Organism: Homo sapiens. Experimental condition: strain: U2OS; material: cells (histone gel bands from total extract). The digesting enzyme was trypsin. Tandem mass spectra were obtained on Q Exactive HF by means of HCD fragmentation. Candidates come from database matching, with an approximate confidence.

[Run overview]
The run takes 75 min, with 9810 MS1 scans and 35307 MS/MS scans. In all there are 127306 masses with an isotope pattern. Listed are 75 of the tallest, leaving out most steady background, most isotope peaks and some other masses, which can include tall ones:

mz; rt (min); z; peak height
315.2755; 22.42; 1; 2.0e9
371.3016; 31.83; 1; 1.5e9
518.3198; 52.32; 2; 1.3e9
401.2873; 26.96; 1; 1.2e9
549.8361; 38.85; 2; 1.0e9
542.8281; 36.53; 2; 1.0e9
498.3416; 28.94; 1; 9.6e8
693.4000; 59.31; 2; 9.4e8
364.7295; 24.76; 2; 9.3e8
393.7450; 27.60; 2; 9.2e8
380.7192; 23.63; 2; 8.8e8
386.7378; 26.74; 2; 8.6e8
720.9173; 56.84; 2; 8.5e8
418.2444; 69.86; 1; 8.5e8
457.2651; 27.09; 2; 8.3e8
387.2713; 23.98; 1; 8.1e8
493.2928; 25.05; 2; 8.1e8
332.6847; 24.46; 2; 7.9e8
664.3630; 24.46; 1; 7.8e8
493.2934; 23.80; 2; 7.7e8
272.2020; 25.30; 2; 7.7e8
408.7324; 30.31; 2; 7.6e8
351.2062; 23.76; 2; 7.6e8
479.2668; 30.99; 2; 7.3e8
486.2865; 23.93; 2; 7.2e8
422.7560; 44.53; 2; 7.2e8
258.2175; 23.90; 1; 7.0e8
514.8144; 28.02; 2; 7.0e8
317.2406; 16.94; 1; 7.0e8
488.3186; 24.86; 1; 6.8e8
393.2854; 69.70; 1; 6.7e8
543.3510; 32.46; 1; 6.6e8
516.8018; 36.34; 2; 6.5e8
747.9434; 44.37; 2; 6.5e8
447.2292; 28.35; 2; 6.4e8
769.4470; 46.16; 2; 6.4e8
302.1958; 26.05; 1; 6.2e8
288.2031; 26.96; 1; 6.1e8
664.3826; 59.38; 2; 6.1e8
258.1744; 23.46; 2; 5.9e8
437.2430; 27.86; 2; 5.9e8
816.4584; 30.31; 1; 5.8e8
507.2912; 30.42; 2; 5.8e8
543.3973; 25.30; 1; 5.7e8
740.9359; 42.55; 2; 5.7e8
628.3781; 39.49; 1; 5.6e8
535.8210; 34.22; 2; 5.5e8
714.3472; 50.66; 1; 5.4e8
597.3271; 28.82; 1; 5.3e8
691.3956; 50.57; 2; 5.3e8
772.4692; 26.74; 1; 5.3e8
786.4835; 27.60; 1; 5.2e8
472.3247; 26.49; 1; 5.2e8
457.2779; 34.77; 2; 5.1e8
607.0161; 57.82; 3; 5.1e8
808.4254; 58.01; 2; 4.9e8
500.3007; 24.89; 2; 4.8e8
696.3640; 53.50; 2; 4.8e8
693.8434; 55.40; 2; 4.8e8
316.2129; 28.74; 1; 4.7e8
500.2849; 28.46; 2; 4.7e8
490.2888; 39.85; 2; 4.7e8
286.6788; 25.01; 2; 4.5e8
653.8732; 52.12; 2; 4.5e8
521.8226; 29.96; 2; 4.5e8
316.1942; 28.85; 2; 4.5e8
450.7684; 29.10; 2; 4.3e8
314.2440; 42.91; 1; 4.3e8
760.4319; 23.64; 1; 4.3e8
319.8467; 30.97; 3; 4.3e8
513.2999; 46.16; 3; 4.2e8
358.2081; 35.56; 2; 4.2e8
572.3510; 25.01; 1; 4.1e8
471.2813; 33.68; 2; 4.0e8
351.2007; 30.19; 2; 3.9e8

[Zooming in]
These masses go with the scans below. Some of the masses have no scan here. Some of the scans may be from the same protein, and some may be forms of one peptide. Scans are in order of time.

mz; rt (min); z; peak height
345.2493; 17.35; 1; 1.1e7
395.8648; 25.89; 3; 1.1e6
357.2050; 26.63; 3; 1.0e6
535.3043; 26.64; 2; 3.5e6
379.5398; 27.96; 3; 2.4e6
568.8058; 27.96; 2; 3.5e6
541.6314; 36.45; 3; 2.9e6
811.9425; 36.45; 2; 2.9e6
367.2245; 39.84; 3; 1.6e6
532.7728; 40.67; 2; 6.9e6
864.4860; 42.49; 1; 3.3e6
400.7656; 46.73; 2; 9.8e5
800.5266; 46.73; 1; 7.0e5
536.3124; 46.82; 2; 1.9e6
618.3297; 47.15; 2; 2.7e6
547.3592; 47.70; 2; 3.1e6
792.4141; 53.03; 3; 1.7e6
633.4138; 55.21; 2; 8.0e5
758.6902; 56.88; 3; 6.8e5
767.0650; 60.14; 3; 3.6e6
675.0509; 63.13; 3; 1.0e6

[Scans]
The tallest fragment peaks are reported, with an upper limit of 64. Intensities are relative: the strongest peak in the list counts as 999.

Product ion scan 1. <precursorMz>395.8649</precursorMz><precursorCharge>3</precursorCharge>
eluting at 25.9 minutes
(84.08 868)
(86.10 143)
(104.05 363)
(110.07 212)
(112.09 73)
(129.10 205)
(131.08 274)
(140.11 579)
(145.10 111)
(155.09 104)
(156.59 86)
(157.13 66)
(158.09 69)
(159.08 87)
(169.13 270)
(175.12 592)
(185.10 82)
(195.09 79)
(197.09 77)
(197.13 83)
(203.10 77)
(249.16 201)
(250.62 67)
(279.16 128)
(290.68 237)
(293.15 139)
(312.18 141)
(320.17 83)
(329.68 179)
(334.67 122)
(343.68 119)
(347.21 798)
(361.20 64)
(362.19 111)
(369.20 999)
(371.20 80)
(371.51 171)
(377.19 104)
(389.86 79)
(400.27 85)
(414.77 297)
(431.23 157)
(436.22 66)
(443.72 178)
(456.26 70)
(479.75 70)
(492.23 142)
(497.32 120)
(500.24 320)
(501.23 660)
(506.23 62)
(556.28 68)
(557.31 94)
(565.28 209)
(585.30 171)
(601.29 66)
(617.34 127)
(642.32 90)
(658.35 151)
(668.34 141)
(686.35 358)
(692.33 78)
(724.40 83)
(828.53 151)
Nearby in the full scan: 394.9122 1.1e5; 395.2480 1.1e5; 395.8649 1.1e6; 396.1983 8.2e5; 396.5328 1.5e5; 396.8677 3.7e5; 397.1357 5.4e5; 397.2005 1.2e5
Peaks accounted for:
- immonium M, 104.05
- immonium H, 110.07
- immonium R-NH3, 112.09
- y(2)²⁺, 156.59
- a(1), 157.13
- y(1)-NH3, 158.09
- y(1), 175.12
- y(3)²⁺, 185.10
- internal GH, 195.09
- y(4)²⁺, 250.62
- b(4)²⁺, 293.15
- y(2), 312.18
- b(5)-H2O²⁺, 334.67
- b(5)²⁺, 343.68
- y(3), 369.20
- prec-H2O³⁺, 389.86
- y(7)²⁺, 443.72
- b(3), 456.26
- y(8)-H2O²⁺, 492.23
- y(4), 500.24
- y(8)²⁺, 501.23
- a(4), 557.31
- b(4), 585.30
- y(5), 601.29
- a(5), 658.35
- b(5)-H2O, 668.34
- b(5), 686.35
Leading candidate: K(prop)DRETMGHR
Confidence: low
Alternative assignments: (prop)-KDRETMGHR, very low
The site of the modification is ambiguous.
Source protein: Heterogeneous nuclear ribonucleoprotein H (HNRNPH1, P31943) (or a close relative)

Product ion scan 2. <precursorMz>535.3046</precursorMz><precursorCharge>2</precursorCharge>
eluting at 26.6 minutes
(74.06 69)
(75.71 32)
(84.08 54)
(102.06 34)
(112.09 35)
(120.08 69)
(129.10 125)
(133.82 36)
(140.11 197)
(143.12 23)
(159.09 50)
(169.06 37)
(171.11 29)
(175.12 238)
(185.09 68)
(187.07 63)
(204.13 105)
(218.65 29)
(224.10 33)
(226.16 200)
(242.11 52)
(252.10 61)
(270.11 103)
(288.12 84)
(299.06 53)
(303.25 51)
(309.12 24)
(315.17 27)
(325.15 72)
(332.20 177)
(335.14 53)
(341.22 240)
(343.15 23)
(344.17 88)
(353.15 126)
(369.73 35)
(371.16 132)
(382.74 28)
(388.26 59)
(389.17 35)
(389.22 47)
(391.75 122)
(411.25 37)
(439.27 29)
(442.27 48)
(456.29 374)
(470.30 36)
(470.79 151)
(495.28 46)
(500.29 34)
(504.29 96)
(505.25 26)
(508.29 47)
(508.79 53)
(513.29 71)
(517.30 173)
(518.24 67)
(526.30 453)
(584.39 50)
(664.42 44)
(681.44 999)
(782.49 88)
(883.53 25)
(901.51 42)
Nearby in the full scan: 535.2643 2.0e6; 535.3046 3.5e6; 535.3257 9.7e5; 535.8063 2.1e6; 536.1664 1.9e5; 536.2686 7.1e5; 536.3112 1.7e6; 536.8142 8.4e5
Peaks accounted for:
- immonium T, 74.06
- immonium K-NH3, 84.08
- a(1), 102.06
- immonium R-NH3, 112.09
- b(2)-H2O, 169.06
- y(1), 175.12
- b(2), 187.07
- internal PK, 226.16
- b(3)-H2O, 270.11
- b(3), 288.12
- y(5)²⁺, 341.22
- b(4)-H2O, 371.16
- y(6)-H2O²⁺, 382.74
- b(4), 389.17
- y(6)²⁺, 391.75
- y(3)-NH3, 439.27
- y(7)²⁺, 442.27
- y(3), 456.29
- y(8)²⁺, 470.79
- prec-H2O²⁺, 526.30
- y(4), 584.39
- y(5)-NH3, 664.42
- y(5), 681.44
- y(6), 782.49
- y(7), 883.53
Leading candidate: EGTTPKPK(prop)R
Confidence: high
Source protein: Large ribosomal subunit protein eL37 (RPL37, P61927)

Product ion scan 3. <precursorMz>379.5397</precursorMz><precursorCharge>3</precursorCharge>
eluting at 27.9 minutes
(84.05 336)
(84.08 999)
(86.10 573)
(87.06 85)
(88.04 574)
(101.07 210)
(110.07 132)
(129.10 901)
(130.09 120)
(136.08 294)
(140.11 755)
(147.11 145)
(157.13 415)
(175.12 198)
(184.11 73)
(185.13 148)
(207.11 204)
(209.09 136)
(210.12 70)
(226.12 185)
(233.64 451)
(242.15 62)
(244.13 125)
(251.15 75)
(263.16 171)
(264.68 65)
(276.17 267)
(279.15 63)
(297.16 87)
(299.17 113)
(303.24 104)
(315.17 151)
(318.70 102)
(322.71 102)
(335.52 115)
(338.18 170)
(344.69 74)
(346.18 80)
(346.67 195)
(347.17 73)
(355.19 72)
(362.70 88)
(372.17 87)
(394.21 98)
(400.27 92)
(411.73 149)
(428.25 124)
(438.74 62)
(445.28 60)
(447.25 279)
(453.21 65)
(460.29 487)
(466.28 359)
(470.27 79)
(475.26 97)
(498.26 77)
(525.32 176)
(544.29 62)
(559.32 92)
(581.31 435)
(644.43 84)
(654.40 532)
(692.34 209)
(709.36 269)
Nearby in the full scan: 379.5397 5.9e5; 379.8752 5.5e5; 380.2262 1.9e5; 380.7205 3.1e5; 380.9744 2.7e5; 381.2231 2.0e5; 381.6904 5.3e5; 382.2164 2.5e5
Peaks accounted for:
- immonium Q-NH3, 84.05
- immonium K-NH3, 84.08
- immonium L/I, 86.10
- a(1), 88.04
- immonium Q, 101.07
- y(1)-H2O, 129.10
- y(1)-NH3, 130.09
- immonium Y, 136.08
- y(1), 147.11
- b(2)-H2O, 226.12
- y(3)²⁺, 233.64
- b(2), 244.13
- b(3)-H2O, 297.16
- b(3), 315.17
- y(5)-H2O²⁺, 346.18
- y(5)-NH3²⁺, 346.67
- y(5)²⁺, 355.19
- y(6)²⁺, 411.73
- b(4), 428.25
- y(7)-NH3²⁺, 438.74
- y(7)²⁺, 447.25
- y(3), 466.28
- y(4), 581.31
- y(5)-NH3, 692.34
- y(5), 709.36
Leading candidate: DKALQDYRK
Confidence: very high
Source protein: 26S proteasome regulatory subunit 10B (PSMC6, P62333)

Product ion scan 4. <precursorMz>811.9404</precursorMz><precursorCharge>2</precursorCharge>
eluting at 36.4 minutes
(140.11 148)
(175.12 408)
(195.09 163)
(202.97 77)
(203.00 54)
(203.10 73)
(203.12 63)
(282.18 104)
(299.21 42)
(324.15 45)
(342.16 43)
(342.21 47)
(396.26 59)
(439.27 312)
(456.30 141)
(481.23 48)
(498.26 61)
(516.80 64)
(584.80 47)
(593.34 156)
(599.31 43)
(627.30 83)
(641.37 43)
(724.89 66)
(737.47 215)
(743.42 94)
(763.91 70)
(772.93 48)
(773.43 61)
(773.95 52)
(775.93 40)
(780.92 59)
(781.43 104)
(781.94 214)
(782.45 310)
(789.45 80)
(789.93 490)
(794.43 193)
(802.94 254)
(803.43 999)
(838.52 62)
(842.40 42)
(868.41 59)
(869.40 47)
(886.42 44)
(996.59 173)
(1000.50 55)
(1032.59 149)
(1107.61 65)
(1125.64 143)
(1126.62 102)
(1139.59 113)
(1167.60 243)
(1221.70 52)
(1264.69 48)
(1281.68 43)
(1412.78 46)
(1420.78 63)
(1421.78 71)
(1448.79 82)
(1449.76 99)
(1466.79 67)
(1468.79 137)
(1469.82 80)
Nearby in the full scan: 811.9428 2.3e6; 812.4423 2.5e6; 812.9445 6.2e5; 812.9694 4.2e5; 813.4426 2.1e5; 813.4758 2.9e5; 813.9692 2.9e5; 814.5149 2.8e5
Peaks accounted for:
- y(1), 175.12
- b(2), 195.09
- internal PK(prop), 282.18
- b(3)-H2O, 324.15
- b(3), 342.16
- y(2)-NH3, 342.21
- y(3)-NH3, 439.27
- y(3), 456.30
- b(4)-NH3, 481.23
- b(4), 498.26
- a(5), 599.31
- b(5), 627.30
- y(10)²⁺, 641.37
- b(12)²⁺, 724.89
- y(5), 737.47
- y(12)²⁺, 743.42
- prec-H2O²⁺, 802.94
- prec-NH3²⁺, 803.43
- y(6), 838.52
- b(8)-H2O, 868.41
- b(8)-NH3, 869.40
- b(8), 886.42
- y(8), 996.59
- y(9)-H2O, 1107.61
- y(9), 1125.64
- b(10), 1167.60
- y(10)-NH3, 1264.69
- a(12), 1420.78
- a(12)+i, 1421.78
- b(12), 1448.79
- y(12)-NH3, 1468.79
Leading candidate: HGFREGTTPK(prop)PK(prop)R
Confidence: high
Source protein: Large ribosomal subunit protein eL37 (RPL37, P61927)

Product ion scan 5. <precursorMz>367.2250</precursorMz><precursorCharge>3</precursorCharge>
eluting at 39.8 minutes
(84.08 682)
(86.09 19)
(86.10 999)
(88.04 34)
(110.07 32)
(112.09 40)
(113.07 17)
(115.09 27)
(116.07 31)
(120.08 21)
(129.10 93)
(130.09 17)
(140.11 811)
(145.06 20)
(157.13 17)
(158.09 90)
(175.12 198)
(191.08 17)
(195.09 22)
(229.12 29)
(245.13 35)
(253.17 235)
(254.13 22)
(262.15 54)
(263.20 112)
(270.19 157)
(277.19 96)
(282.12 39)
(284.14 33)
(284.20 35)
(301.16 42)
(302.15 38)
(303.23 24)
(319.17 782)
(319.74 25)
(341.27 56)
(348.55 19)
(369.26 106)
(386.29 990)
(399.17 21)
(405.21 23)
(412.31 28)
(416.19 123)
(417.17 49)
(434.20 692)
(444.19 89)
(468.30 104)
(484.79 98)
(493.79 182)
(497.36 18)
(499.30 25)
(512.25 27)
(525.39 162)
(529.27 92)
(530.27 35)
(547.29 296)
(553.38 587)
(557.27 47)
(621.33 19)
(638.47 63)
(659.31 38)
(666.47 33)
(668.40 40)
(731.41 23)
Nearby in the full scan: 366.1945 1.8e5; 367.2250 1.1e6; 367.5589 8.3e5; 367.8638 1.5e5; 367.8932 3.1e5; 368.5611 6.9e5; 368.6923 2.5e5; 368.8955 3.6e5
Peaks accounted for:
- immonium L/I, 86.10
- immonium D, 88.04
- immonium R-NH3, 112.09
- internal GS, 145.06
- y(1)-NH3, 158.09
- y(1), 175.12
- internal LD, 229.12
- y(2)-NH3, 245.13
- b(2)-NH3, 253.17
- y(2), 262.15
- b(2), 270.19
- b(4)²⁺, 277.19
- internal VK(prop), 284.20
- y(3)-H2O, 301.16
- y(3)-NH3, 302.15
- y(3), 319.17
- a(3), 341.27
- b(3), 369.26
- y(4)-H2O, 416.19
- y(4)-NH3, 417.17
- y(4), 434.20
- y(8)-H2O²⁺, 484.79
- y(8)²⁺, 493.79
- a(4), 525.39
- y(5)-H2O, 529.27
- y(5), 547.29
- b(4), 553.38
- a(5), 638.47
- b(5), 666.47
- y(6), 731.41
Leading candidate: IRVK(prop)LDGSR
Confidence: high
Source protein: Small ribosomal subunit protein eS7 (RPS7, P62081)

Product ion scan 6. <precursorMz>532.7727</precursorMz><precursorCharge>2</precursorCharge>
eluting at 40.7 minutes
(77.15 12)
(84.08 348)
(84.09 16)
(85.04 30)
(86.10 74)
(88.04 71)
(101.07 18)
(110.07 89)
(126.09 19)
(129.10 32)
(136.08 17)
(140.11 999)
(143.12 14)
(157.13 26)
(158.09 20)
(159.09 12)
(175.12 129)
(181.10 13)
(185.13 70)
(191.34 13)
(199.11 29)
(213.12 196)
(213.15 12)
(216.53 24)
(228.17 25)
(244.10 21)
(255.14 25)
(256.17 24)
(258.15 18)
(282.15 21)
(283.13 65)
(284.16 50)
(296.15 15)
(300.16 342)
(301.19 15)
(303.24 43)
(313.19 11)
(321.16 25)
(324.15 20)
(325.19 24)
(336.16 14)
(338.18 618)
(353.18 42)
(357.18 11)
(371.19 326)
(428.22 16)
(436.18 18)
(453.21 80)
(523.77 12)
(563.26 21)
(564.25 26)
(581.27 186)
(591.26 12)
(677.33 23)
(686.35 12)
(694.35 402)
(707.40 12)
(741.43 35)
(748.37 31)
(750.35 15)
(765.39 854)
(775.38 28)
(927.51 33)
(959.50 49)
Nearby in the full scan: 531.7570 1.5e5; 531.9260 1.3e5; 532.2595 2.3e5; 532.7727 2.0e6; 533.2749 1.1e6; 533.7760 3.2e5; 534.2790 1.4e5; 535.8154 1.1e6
Peaks accounted for:
- immonium L/I, 86.10
- a(1), 88.04
- immonium Q, 101.07
- immonium Y, 136.08
- internal AL-CO, 157.13
- y(1)-NH3, 158.09
- y(1), 175.12
- internal AL, 185.13
- internal K(prop)A-CO, 228.17
- internal QD, 244.10
- internal K(prop)A, 256.17
- b(2)-H2O, 282.15
- b(2)-NH3, 283.13
- b(2), 300.16
- internal ALQ, 313.19
- y(2)-NH3, 321.16
- y(2), 338.18
- b(3)-H2O, 353.18
- internal LQD, 357.18
- b(3), 371.19
- internal ALQD, 428.22
- y(3)-NH3, 436.18
- y(3), 453.21
- prec-H2O²⁺, 523.77
- y(4)-H2O, 563.26
- y(4), 581.27
- y(5)-NH3, 677.33
- y(5), 694.35
- y(6)-NH3, 748.37
- y(6), 765.39
Leading candidate: DK(prop)ALQDYR
Confidence: high
Source protein: 26S proteasome regulatory subunit 10B (PSMC6, P62333)

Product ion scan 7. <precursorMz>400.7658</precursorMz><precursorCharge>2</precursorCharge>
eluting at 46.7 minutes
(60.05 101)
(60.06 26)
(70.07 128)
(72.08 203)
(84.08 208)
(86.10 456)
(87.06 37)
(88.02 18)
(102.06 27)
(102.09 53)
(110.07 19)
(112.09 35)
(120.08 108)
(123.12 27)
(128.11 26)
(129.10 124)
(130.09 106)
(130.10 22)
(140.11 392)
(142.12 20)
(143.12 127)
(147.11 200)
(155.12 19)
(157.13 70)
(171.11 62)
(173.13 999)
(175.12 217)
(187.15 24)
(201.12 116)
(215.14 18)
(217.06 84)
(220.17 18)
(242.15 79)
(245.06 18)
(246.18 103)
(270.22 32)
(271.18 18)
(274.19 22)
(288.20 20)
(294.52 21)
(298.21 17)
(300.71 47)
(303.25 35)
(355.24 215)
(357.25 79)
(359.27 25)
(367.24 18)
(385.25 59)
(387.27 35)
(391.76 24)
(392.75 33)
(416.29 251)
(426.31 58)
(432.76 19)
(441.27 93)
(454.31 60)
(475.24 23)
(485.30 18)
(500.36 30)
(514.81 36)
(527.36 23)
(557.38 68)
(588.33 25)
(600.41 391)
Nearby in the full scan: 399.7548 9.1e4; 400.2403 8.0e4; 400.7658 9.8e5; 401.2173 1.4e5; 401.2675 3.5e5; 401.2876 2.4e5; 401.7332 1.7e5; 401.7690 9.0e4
Peaks accounted for:
- a(1), 60.05
- immonium V, 72.08
- immonium K-NH3, 84.08
- immonium L/I, 86.10
- y(1)-H2O, 129.10
- y(1)-NH3, 130.09
- internal GL-CO, 143.12
- y(1), 147.11
- internal GL, 171.11
- a(2), 173.13
- b(2), 201.12
- internal K(prop)G, 242.15
- y(2), 246.18
- internal LK(prop)-CO, 270.22
- internal LK(prop), 298.21
- y(5)²⁺, 300.71
- internal LK(prop)G, 355.24
- y(6)²⁺, 357.25
- y(3), 359.27
- b(3)-H2O, 367.24
- b(3), 385.25
- prec-H2O²⁺, 391.76
- y(4), 416.29
- internal K(prop)GLV, 454.31
- y(5), 600.41
Leading candidate: SLK(prop)GLVK
Confidence: high
Source protein: Proteasome assembly chaperone 1 (PSMG1, O95456)

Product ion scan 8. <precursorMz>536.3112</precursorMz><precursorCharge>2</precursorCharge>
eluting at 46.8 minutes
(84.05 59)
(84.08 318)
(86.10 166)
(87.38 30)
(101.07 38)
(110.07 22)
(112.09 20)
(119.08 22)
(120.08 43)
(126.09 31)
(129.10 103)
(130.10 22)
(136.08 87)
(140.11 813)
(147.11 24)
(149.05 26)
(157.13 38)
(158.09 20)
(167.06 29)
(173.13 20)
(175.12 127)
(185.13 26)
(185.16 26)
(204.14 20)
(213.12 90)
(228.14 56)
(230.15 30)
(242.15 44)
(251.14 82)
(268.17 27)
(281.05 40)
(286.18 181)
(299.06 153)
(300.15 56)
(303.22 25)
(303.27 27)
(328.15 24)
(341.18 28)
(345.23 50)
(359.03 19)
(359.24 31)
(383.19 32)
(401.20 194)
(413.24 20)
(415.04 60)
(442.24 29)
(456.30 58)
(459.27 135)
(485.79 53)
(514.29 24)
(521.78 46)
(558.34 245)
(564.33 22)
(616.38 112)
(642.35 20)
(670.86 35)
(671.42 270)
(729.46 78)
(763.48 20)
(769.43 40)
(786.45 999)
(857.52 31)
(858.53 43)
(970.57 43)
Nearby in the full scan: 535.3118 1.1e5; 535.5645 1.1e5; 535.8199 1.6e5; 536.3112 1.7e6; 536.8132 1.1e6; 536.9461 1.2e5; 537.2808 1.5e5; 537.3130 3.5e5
Peaks accounted for:
- immonium L/I, 86.10
- immonium R-NH3, 112.09
- y(1)-NH3, 158.09
- y(1), 175.12
- b(2)-H2O, 268.17
- b(2), 286.18
- internal K(prop)D, 300.15
- y(3), 345.23
- b(3)-H2O, 383.19
- b(3), 401.20
- internal K(prop)DI, 413.24
- y(4)-NH3, 442.24
- y(4), 459.27
- y(8)²⁺, 485.79
- b(4), 514.29
- y(5), 558.34
- y(6), 671.42
- y(7), 786.45
- y(8), 970.57
Leading candidate: TK(prop)DIVNGLR
Confidence: high
Source protein: F-actin-capping protein subunit beta (CAPZB, P47756)

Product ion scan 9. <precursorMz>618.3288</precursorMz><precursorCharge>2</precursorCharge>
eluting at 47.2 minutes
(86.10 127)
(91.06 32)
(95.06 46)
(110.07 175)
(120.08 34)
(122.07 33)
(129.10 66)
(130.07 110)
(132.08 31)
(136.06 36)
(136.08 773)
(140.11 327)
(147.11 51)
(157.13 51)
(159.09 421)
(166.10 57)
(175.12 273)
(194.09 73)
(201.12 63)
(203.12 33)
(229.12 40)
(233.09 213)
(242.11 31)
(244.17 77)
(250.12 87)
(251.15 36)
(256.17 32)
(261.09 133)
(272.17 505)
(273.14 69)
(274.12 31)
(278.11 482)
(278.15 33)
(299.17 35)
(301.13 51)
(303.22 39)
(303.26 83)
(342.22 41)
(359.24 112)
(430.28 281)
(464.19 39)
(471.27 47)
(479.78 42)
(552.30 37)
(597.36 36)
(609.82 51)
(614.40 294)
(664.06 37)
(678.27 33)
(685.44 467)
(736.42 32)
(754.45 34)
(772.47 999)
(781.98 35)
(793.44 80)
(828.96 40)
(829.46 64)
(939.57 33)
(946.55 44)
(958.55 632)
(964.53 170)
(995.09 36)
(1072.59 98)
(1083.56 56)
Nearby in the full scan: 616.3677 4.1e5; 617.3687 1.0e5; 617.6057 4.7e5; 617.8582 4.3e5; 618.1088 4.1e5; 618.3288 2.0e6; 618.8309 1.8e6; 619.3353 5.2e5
Peaks accounted for:
- immonium Y, 136.08
- immonium W, 159.09
- y(1), 175.12
- a(2), 250.12
- internal AK(prop), 256.17
- b(2)-NH3, 261.09
- internal NW-CO, 273.14
- internal WS, 274.12
- b(2), 278.11
- internal NW, 301.13
- y(2)-NH3, 342.22
- y(2), 359.24
- y(3), 430.28
- b(3), 464.19
- y(7)-NH3²⁺, 471.27
- y(7)²⁺, 479.78
- prec-NH3²⁺, 609.82
- y(4), 614.40
- y(5), 685.44
- y(6)-H2O, 754.45
- y(6), 772.47
- y(7), 958.55
- y(8), 1072.59
Leading candidate: YNWSAK(prop)AK(prop)R
Confidence: high
Source protein: Large ribosomal subunit protein eL37 (RPL37, P61927)

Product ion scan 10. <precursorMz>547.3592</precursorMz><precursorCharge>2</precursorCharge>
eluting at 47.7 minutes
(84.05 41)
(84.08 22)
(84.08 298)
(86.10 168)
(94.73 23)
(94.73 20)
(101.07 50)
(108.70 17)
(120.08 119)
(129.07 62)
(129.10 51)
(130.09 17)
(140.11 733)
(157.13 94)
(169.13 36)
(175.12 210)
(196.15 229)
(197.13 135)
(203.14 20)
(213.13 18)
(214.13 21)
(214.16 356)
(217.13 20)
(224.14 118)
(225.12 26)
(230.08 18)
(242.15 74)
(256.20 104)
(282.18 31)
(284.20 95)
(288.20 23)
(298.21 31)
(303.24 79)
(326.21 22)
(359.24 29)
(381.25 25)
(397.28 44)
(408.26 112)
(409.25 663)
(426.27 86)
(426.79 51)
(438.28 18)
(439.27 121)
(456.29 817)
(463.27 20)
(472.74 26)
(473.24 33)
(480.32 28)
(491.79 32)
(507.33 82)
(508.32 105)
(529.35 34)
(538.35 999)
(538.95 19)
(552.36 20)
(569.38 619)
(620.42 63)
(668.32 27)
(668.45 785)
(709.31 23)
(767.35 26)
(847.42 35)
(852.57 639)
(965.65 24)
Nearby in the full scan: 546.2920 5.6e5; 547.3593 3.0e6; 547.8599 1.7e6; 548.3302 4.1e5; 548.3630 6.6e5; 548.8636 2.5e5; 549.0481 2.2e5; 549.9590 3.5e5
Peaks accounted for:
- immonium Q-NH3, 84.05
- immonium L/I, 86.10
- a(1), 101.07
- y(1), 175.12
- a(2), 214.16
- b(2)-H2O, 224.14
- b(2)-NH3, 225.12
- b(2), 242.15
- internal K(prop)V-CO, 256.20
- internal PK(prop), 282.18
- internal K(prop)V, 284.20
- internal IK(prop), 298.21
- y(5)-NH3²⁺, 326.21
- y(2), 359.24
- internal IK(prop)V, 397.28
- b(3)-H2O, 408.26
- b(3)-NH3, 409.25
- b(3), 426.27
- y(6)²⁺, 426.79
- y(3)-H2O, 438.28
- y(3)-NH3, 439.27
- y(3), 456.29
- b(4)-H2O, 507.33
- b(4)-NH3, 508.32
- prec-H2O²⁺, 538.35
- y(4)-NH3, 552.36
- y(4), 569.38
- b(5)-H2O, 620.42
- y(5), 668.45
- y(6), 852.57
- y(7), 965.65
Leading candidate: QIK(prop)VIPK(prop)R
Confidence: high
Source protein: Polyadenylate-binding protein 2 (PABPN1, Q86U42) (or a close relative)

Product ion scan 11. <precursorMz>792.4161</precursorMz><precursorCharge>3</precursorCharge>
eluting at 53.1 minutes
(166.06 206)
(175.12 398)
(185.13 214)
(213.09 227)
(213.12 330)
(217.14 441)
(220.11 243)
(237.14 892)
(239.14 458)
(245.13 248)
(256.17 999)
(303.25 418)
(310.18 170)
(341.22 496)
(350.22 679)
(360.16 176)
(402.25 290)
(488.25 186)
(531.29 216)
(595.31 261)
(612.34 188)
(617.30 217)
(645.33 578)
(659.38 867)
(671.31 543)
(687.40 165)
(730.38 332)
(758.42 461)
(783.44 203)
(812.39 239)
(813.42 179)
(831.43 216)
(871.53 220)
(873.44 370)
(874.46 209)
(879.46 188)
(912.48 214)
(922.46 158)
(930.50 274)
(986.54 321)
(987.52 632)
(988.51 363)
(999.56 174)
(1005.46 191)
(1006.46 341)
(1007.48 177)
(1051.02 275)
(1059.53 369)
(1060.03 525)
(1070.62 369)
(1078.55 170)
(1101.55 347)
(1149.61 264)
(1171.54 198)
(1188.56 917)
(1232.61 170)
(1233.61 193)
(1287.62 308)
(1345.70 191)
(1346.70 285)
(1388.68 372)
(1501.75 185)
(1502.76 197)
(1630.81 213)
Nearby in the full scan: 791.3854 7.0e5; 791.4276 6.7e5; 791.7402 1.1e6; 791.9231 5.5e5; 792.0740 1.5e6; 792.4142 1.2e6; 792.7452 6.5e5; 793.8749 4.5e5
Peaks accounted for:
- y(1), 175.12
- b(2)-NH3, 239.14
- b(2), 256.17
- internal PDF, 360.16
- y(4), 402.25
- internal PDFK, 488.25
- y(5), 531.29
- internal PDFKE, 617.30
- y(6), 645.33
- internal PDFKEL, 730.38
- y(7), 758.42
- y(8), 873.44
- y(19)-NH3²⁺, 1051.02
- y(19)²⁺, 1059.53
- y(19)²⁺+i, 1060.03
- y(10), 1101.55
- y(11)-NH3, 1171.54
- y(11), 1188.56
- y(12), 1287.62
- y(13), 1388.68
- y(14), 1501.75
- y(14)+i, 1502.76
- y(15), 1630.81
Leading candidate: AK(prop)PDFKELTVSNNDINEAGVR as its M+2 isotope
Confidence: high
Source protein: Ribonuclease inhibitor (RNH1, P13489)

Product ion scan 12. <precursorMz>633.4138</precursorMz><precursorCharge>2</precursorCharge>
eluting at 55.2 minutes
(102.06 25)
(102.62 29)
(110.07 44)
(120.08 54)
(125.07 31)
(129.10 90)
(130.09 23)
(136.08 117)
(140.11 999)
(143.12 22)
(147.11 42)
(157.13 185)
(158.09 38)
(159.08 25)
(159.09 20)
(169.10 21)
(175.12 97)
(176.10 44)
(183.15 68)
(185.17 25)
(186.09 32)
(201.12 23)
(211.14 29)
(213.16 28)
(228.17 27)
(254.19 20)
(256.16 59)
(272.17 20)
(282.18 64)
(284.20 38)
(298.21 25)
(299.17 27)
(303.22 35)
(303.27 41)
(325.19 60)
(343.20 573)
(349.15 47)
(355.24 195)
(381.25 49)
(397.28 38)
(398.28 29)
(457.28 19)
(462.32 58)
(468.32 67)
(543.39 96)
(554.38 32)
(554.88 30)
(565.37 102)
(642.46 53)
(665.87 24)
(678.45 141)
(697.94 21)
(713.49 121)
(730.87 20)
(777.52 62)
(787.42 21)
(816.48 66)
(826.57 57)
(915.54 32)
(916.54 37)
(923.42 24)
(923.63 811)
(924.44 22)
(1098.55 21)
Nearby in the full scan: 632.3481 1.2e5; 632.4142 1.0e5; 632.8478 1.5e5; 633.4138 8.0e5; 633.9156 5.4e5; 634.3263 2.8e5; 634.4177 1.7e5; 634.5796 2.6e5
Peaks accounted for:
- y(1)-H2O, 129.10
- y(1)-NH3, 130.09
- y(1), 147.11
- b(2), 159.08
- y(2)-H2O, 228.17
- internal PIA, 282.18
- internal IAV, 284.20
- b(3)-H2O, 325.19
- b(3), 343.20
- internal AVK(prop), 355.24
- internal PIAV, 381.25
- internal VK(prop)L, 397.28
- y(8)²⁺, 462.32
- internal IAVK(prop), 468.32
- y(4), 543.39
- y(9)²⁺, 554.38
- internal PIAVK(prop), 565.37
- y(5), 642.46
- internal PIAVK(prop)L, 678.45
- y(6), 713.49
- y(7), 826.57
- y(8), 923.63
Leading candidate: TGK(prop)PIAVK(prop)LVK
Confidence: high
Source protein: Cold shock domain-containing protein E1 (CSDE1, O75534)

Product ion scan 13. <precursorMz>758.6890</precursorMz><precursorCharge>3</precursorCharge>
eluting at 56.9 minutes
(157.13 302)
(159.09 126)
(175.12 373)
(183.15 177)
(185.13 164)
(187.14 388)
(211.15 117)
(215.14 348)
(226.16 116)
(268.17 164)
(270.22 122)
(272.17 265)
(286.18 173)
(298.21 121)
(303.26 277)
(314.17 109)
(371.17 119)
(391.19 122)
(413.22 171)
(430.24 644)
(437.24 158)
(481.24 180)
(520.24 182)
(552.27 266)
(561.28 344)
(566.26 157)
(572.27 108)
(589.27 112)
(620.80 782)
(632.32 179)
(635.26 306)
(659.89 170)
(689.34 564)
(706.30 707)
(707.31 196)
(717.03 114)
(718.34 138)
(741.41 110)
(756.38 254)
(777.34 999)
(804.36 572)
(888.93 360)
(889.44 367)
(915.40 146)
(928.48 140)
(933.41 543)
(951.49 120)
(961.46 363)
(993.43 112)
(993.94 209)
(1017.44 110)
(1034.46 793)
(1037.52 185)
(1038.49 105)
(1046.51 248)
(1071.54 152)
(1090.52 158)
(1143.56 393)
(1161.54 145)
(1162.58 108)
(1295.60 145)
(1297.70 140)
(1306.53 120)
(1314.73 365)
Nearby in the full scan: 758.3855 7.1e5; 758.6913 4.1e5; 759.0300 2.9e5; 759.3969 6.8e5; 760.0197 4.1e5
Peaks accounted for:
- immonium W, 159.09
- y(1), 175.12
- internal PL-CO, 183.15
- internal PL, 211.15
- b(3), 371.17
- y(4)-NH3, 413.22
- y(4), 430.24
- internal PPLE, 437.24
- internal PPLED, 552.27
- y(5), 561.28
- b(9)²⁺, 566.26
- y(11)²⁺, 572.27
- y(12)²⁺, 620.80
- y(6), 632.32
- y(7), 689.34
- b(6), 756.38
- y(8), 804.36
- y(9)-H2O, 915.40
- y(9), 933.41
- b(8)-NH3, 1017.44
- b(8), 1034.46
- y(10), 1046.51
- y(11), 1143.56
Leading candidate: SPWSNK(prop)YDPPLEDGAMPSAR
Confidence: high
Source protein: F-actin-capping protein subunit beta (CAPZB, P47756)

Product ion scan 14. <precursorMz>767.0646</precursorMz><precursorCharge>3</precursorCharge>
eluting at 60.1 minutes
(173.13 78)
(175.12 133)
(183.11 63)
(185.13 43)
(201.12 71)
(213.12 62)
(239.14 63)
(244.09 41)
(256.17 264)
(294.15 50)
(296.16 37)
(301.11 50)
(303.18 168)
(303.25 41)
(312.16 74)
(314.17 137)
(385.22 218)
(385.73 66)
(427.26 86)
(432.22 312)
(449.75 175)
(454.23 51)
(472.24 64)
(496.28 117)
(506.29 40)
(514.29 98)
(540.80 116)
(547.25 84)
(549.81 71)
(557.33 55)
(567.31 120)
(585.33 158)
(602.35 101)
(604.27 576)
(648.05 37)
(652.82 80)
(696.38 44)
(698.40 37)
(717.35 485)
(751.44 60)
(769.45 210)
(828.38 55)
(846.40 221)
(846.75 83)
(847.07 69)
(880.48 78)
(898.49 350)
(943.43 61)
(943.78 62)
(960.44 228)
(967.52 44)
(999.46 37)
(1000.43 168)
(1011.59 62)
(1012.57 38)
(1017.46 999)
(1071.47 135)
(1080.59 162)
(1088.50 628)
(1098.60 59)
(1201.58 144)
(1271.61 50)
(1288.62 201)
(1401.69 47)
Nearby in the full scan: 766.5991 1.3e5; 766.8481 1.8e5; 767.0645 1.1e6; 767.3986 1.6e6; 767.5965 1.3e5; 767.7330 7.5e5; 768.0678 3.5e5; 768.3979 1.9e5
Peaks accounted for:
- internal SL-CO, 173.13
- y(1), 175.12
- internal SL-H2O, 183.11
- internal LA, 185.13
- internal SL, 201.12
- b(2)-NH3, 239.14
- internal NE, 244.09
- b(2), 256.17
- internal K(prop)E-H2O, 296.16
- internal GNE, 301.11
- y(3), 303.18
- internal K(prop)E, 314.17
- internal LK(prop)E, 427.26
- y(4), 432.22
- b(7)²⁺, 449.75
- b(4)-H2O, 454.23
- b(4), 472.24
- b(8)²⁺, 506.29
- internal K(prop)ESL, 514.29
- b(9)-H2O²⁺, 540.80
- y(5), 547.25
- b(9)²⁺, 549.81
- a(5), 557.33
- b(5)-H2O, 567.31
- b(5), 585.33
- y(6), 604.27
- y(7), 717.35
- b(6)-H2O, 751.44
- b(6), 769.45
- y(8), 846.40
- b(7)-H2O, 880.48
- b(7), 898.49
- y(9), 960.44
- y(10)-H2O, 999.46
- y(10)-NH3, 1000.43
- y(10), 1017.46
- y(11)-NH3, 1071.47
- b(9)-H2O, 1080.59
- y(11), 1088.50
- y(12), 1201.58
- y(13), 1288.62
- y(14), 1401.69
Leading candidate: AK(prop)ESLK(prop)ELSLAGNELGDEGAR
Confidence: high
Source protein: Ribonuclease inhibitor (RNH1, P13489)

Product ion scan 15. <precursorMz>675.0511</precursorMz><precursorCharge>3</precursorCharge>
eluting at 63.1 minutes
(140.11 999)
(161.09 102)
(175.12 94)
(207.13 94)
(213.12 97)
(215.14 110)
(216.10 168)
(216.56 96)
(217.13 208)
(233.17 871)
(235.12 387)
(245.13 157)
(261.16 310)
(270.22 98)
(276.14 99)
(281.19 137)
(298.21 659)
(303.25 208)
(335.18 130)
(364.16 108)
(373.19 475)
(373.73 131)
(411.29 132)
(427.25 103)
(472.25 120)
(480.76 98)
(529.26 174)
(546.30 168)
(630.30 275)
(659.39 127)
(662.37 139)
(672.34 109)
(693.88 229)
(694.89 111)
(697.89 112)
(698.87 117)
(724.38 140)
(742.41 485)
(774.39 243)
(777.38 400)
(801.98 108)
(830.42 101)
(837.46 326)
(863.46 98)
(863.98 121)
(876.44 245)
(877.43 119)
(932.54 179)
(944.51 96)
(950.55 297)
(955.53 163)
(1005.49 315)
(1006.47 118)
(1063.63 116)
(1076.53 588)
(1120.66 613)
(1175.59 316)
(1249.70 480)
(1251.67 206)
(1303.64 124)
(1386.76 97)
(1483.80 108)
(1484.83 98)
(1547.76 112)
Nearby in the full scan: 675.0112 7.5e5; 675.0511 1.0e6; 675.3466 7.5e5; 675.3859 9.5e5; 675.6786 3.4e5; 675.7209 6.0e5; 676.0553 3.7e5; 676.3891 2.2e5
Peaks accounted for:
- y(2), 161.09
- a(2), 270.22
- b(2)-NH3, 281.19
- b(2), 298.21
- internal EPH, 364.16
- b(3), 411.29
- internal K(prop)LE, 427.25
- b(8)-NH3²⁺, 472.25
- b(8)²⁺, 480.76
- y(12)²⁺, 693.88
- y(6), 724.38
- y(13)²⁺, 742.41
- b(13)²⁺, 801.98
- y(7), 837.46
- y(15)²⁺, 863.46
- y(8), 950.55
- y(16)²⁺, 955.53
- y(9), 1063.63
- y(10), 1120.66
- y(11), 1249.70
- y(12), 1386.76
- y(13), 1483.80
Leading candidate: LK(prop)LEPHEGLLLRFPYAA
Confidence: high
Source protein: Amino acid transporter heavy chain SLC3A2 (SLC3A2, P08195)

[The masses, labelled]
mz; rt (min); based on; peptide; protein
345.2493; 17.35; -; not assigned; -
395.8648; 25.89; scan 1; K(prop)DRETMGHR (site uncertain); HNRNPH1 (or a close relative)
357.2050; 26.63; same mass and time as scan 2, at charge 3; EGTTPKPK(prop)R; RPL37
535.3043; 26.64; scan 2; EGTTPKPK(prop)R; RPL37
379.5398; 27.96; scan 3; DKALQDYRK; PSMC6
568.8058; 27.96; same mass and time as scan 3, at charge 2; DKALQDYRK; PSMC6
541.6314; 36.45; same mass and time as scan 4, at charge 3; HGFREGTTPK(prop)PK(prop)R; RPL37
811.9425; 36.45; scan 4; HGFREGTTPK(prop)PK(prop)R; RPL37
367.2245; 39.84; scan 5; IRVK(prop)LDGSR; RPS7
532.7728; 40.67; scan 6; DK(prop)ALQDYR; PSMC6
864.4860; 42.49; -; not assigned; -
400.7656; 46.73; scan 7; SLK(prop)GLVK; PSMG1
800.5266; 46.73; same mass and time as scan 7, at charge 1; SLK(prop)GLVK; PSMG1
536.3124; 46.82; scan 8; TK(prop)DIVNGLR; CAPZB
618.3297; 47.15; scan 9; YNWSAK(prop)AK(prop)R; RPL37
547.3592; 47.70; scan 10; QIK(prop)VIPK(prop)R; PABPN1 (or a close relative)
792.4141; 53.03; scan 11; AK(prop)PDFKELTVSNNDINEAGVR as its M+2 isotope; RNH1
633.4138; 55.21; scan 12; TGK(prop)PIAVK(prop)LVK; CSDE1
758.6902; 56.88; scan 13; SPWSNK(prop)YDPPLEDGAMPSAR; CAPZB
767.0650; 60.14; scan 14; AK(prop)ESLK(prop)ELSLAGNELGDEGAR; RNH1
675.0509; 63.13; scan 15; LK(prop)LEPHEGLLLRFPYAA; SLC3A2

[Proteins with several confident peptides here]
- Scans 2, 4 and 9: 3 peptides of Large ribosomal subunit protein eL37 (RPL37, P61927). These scans cover residues 47-55 and 76-88 of its 97 residues.
- Scans 3 and 6: 2 peptides of 26S proteasome regulatory subunit 10B (PSMC6, P62333). These scans cover residues 6-14 of its 389 residues.
- Scans 8 and 13: 2 peptides of F-actin-capping protein subunit beta (CAPZB, P47756). These scans cover residues 73-92 and 236-244 of its 272 residues.
- Scans 11 and 14: 2 peptides of Ribonuclease inhibitor (RNH1, P13489). These scans cover residues 168-188 and 282-302 of its 461 residues.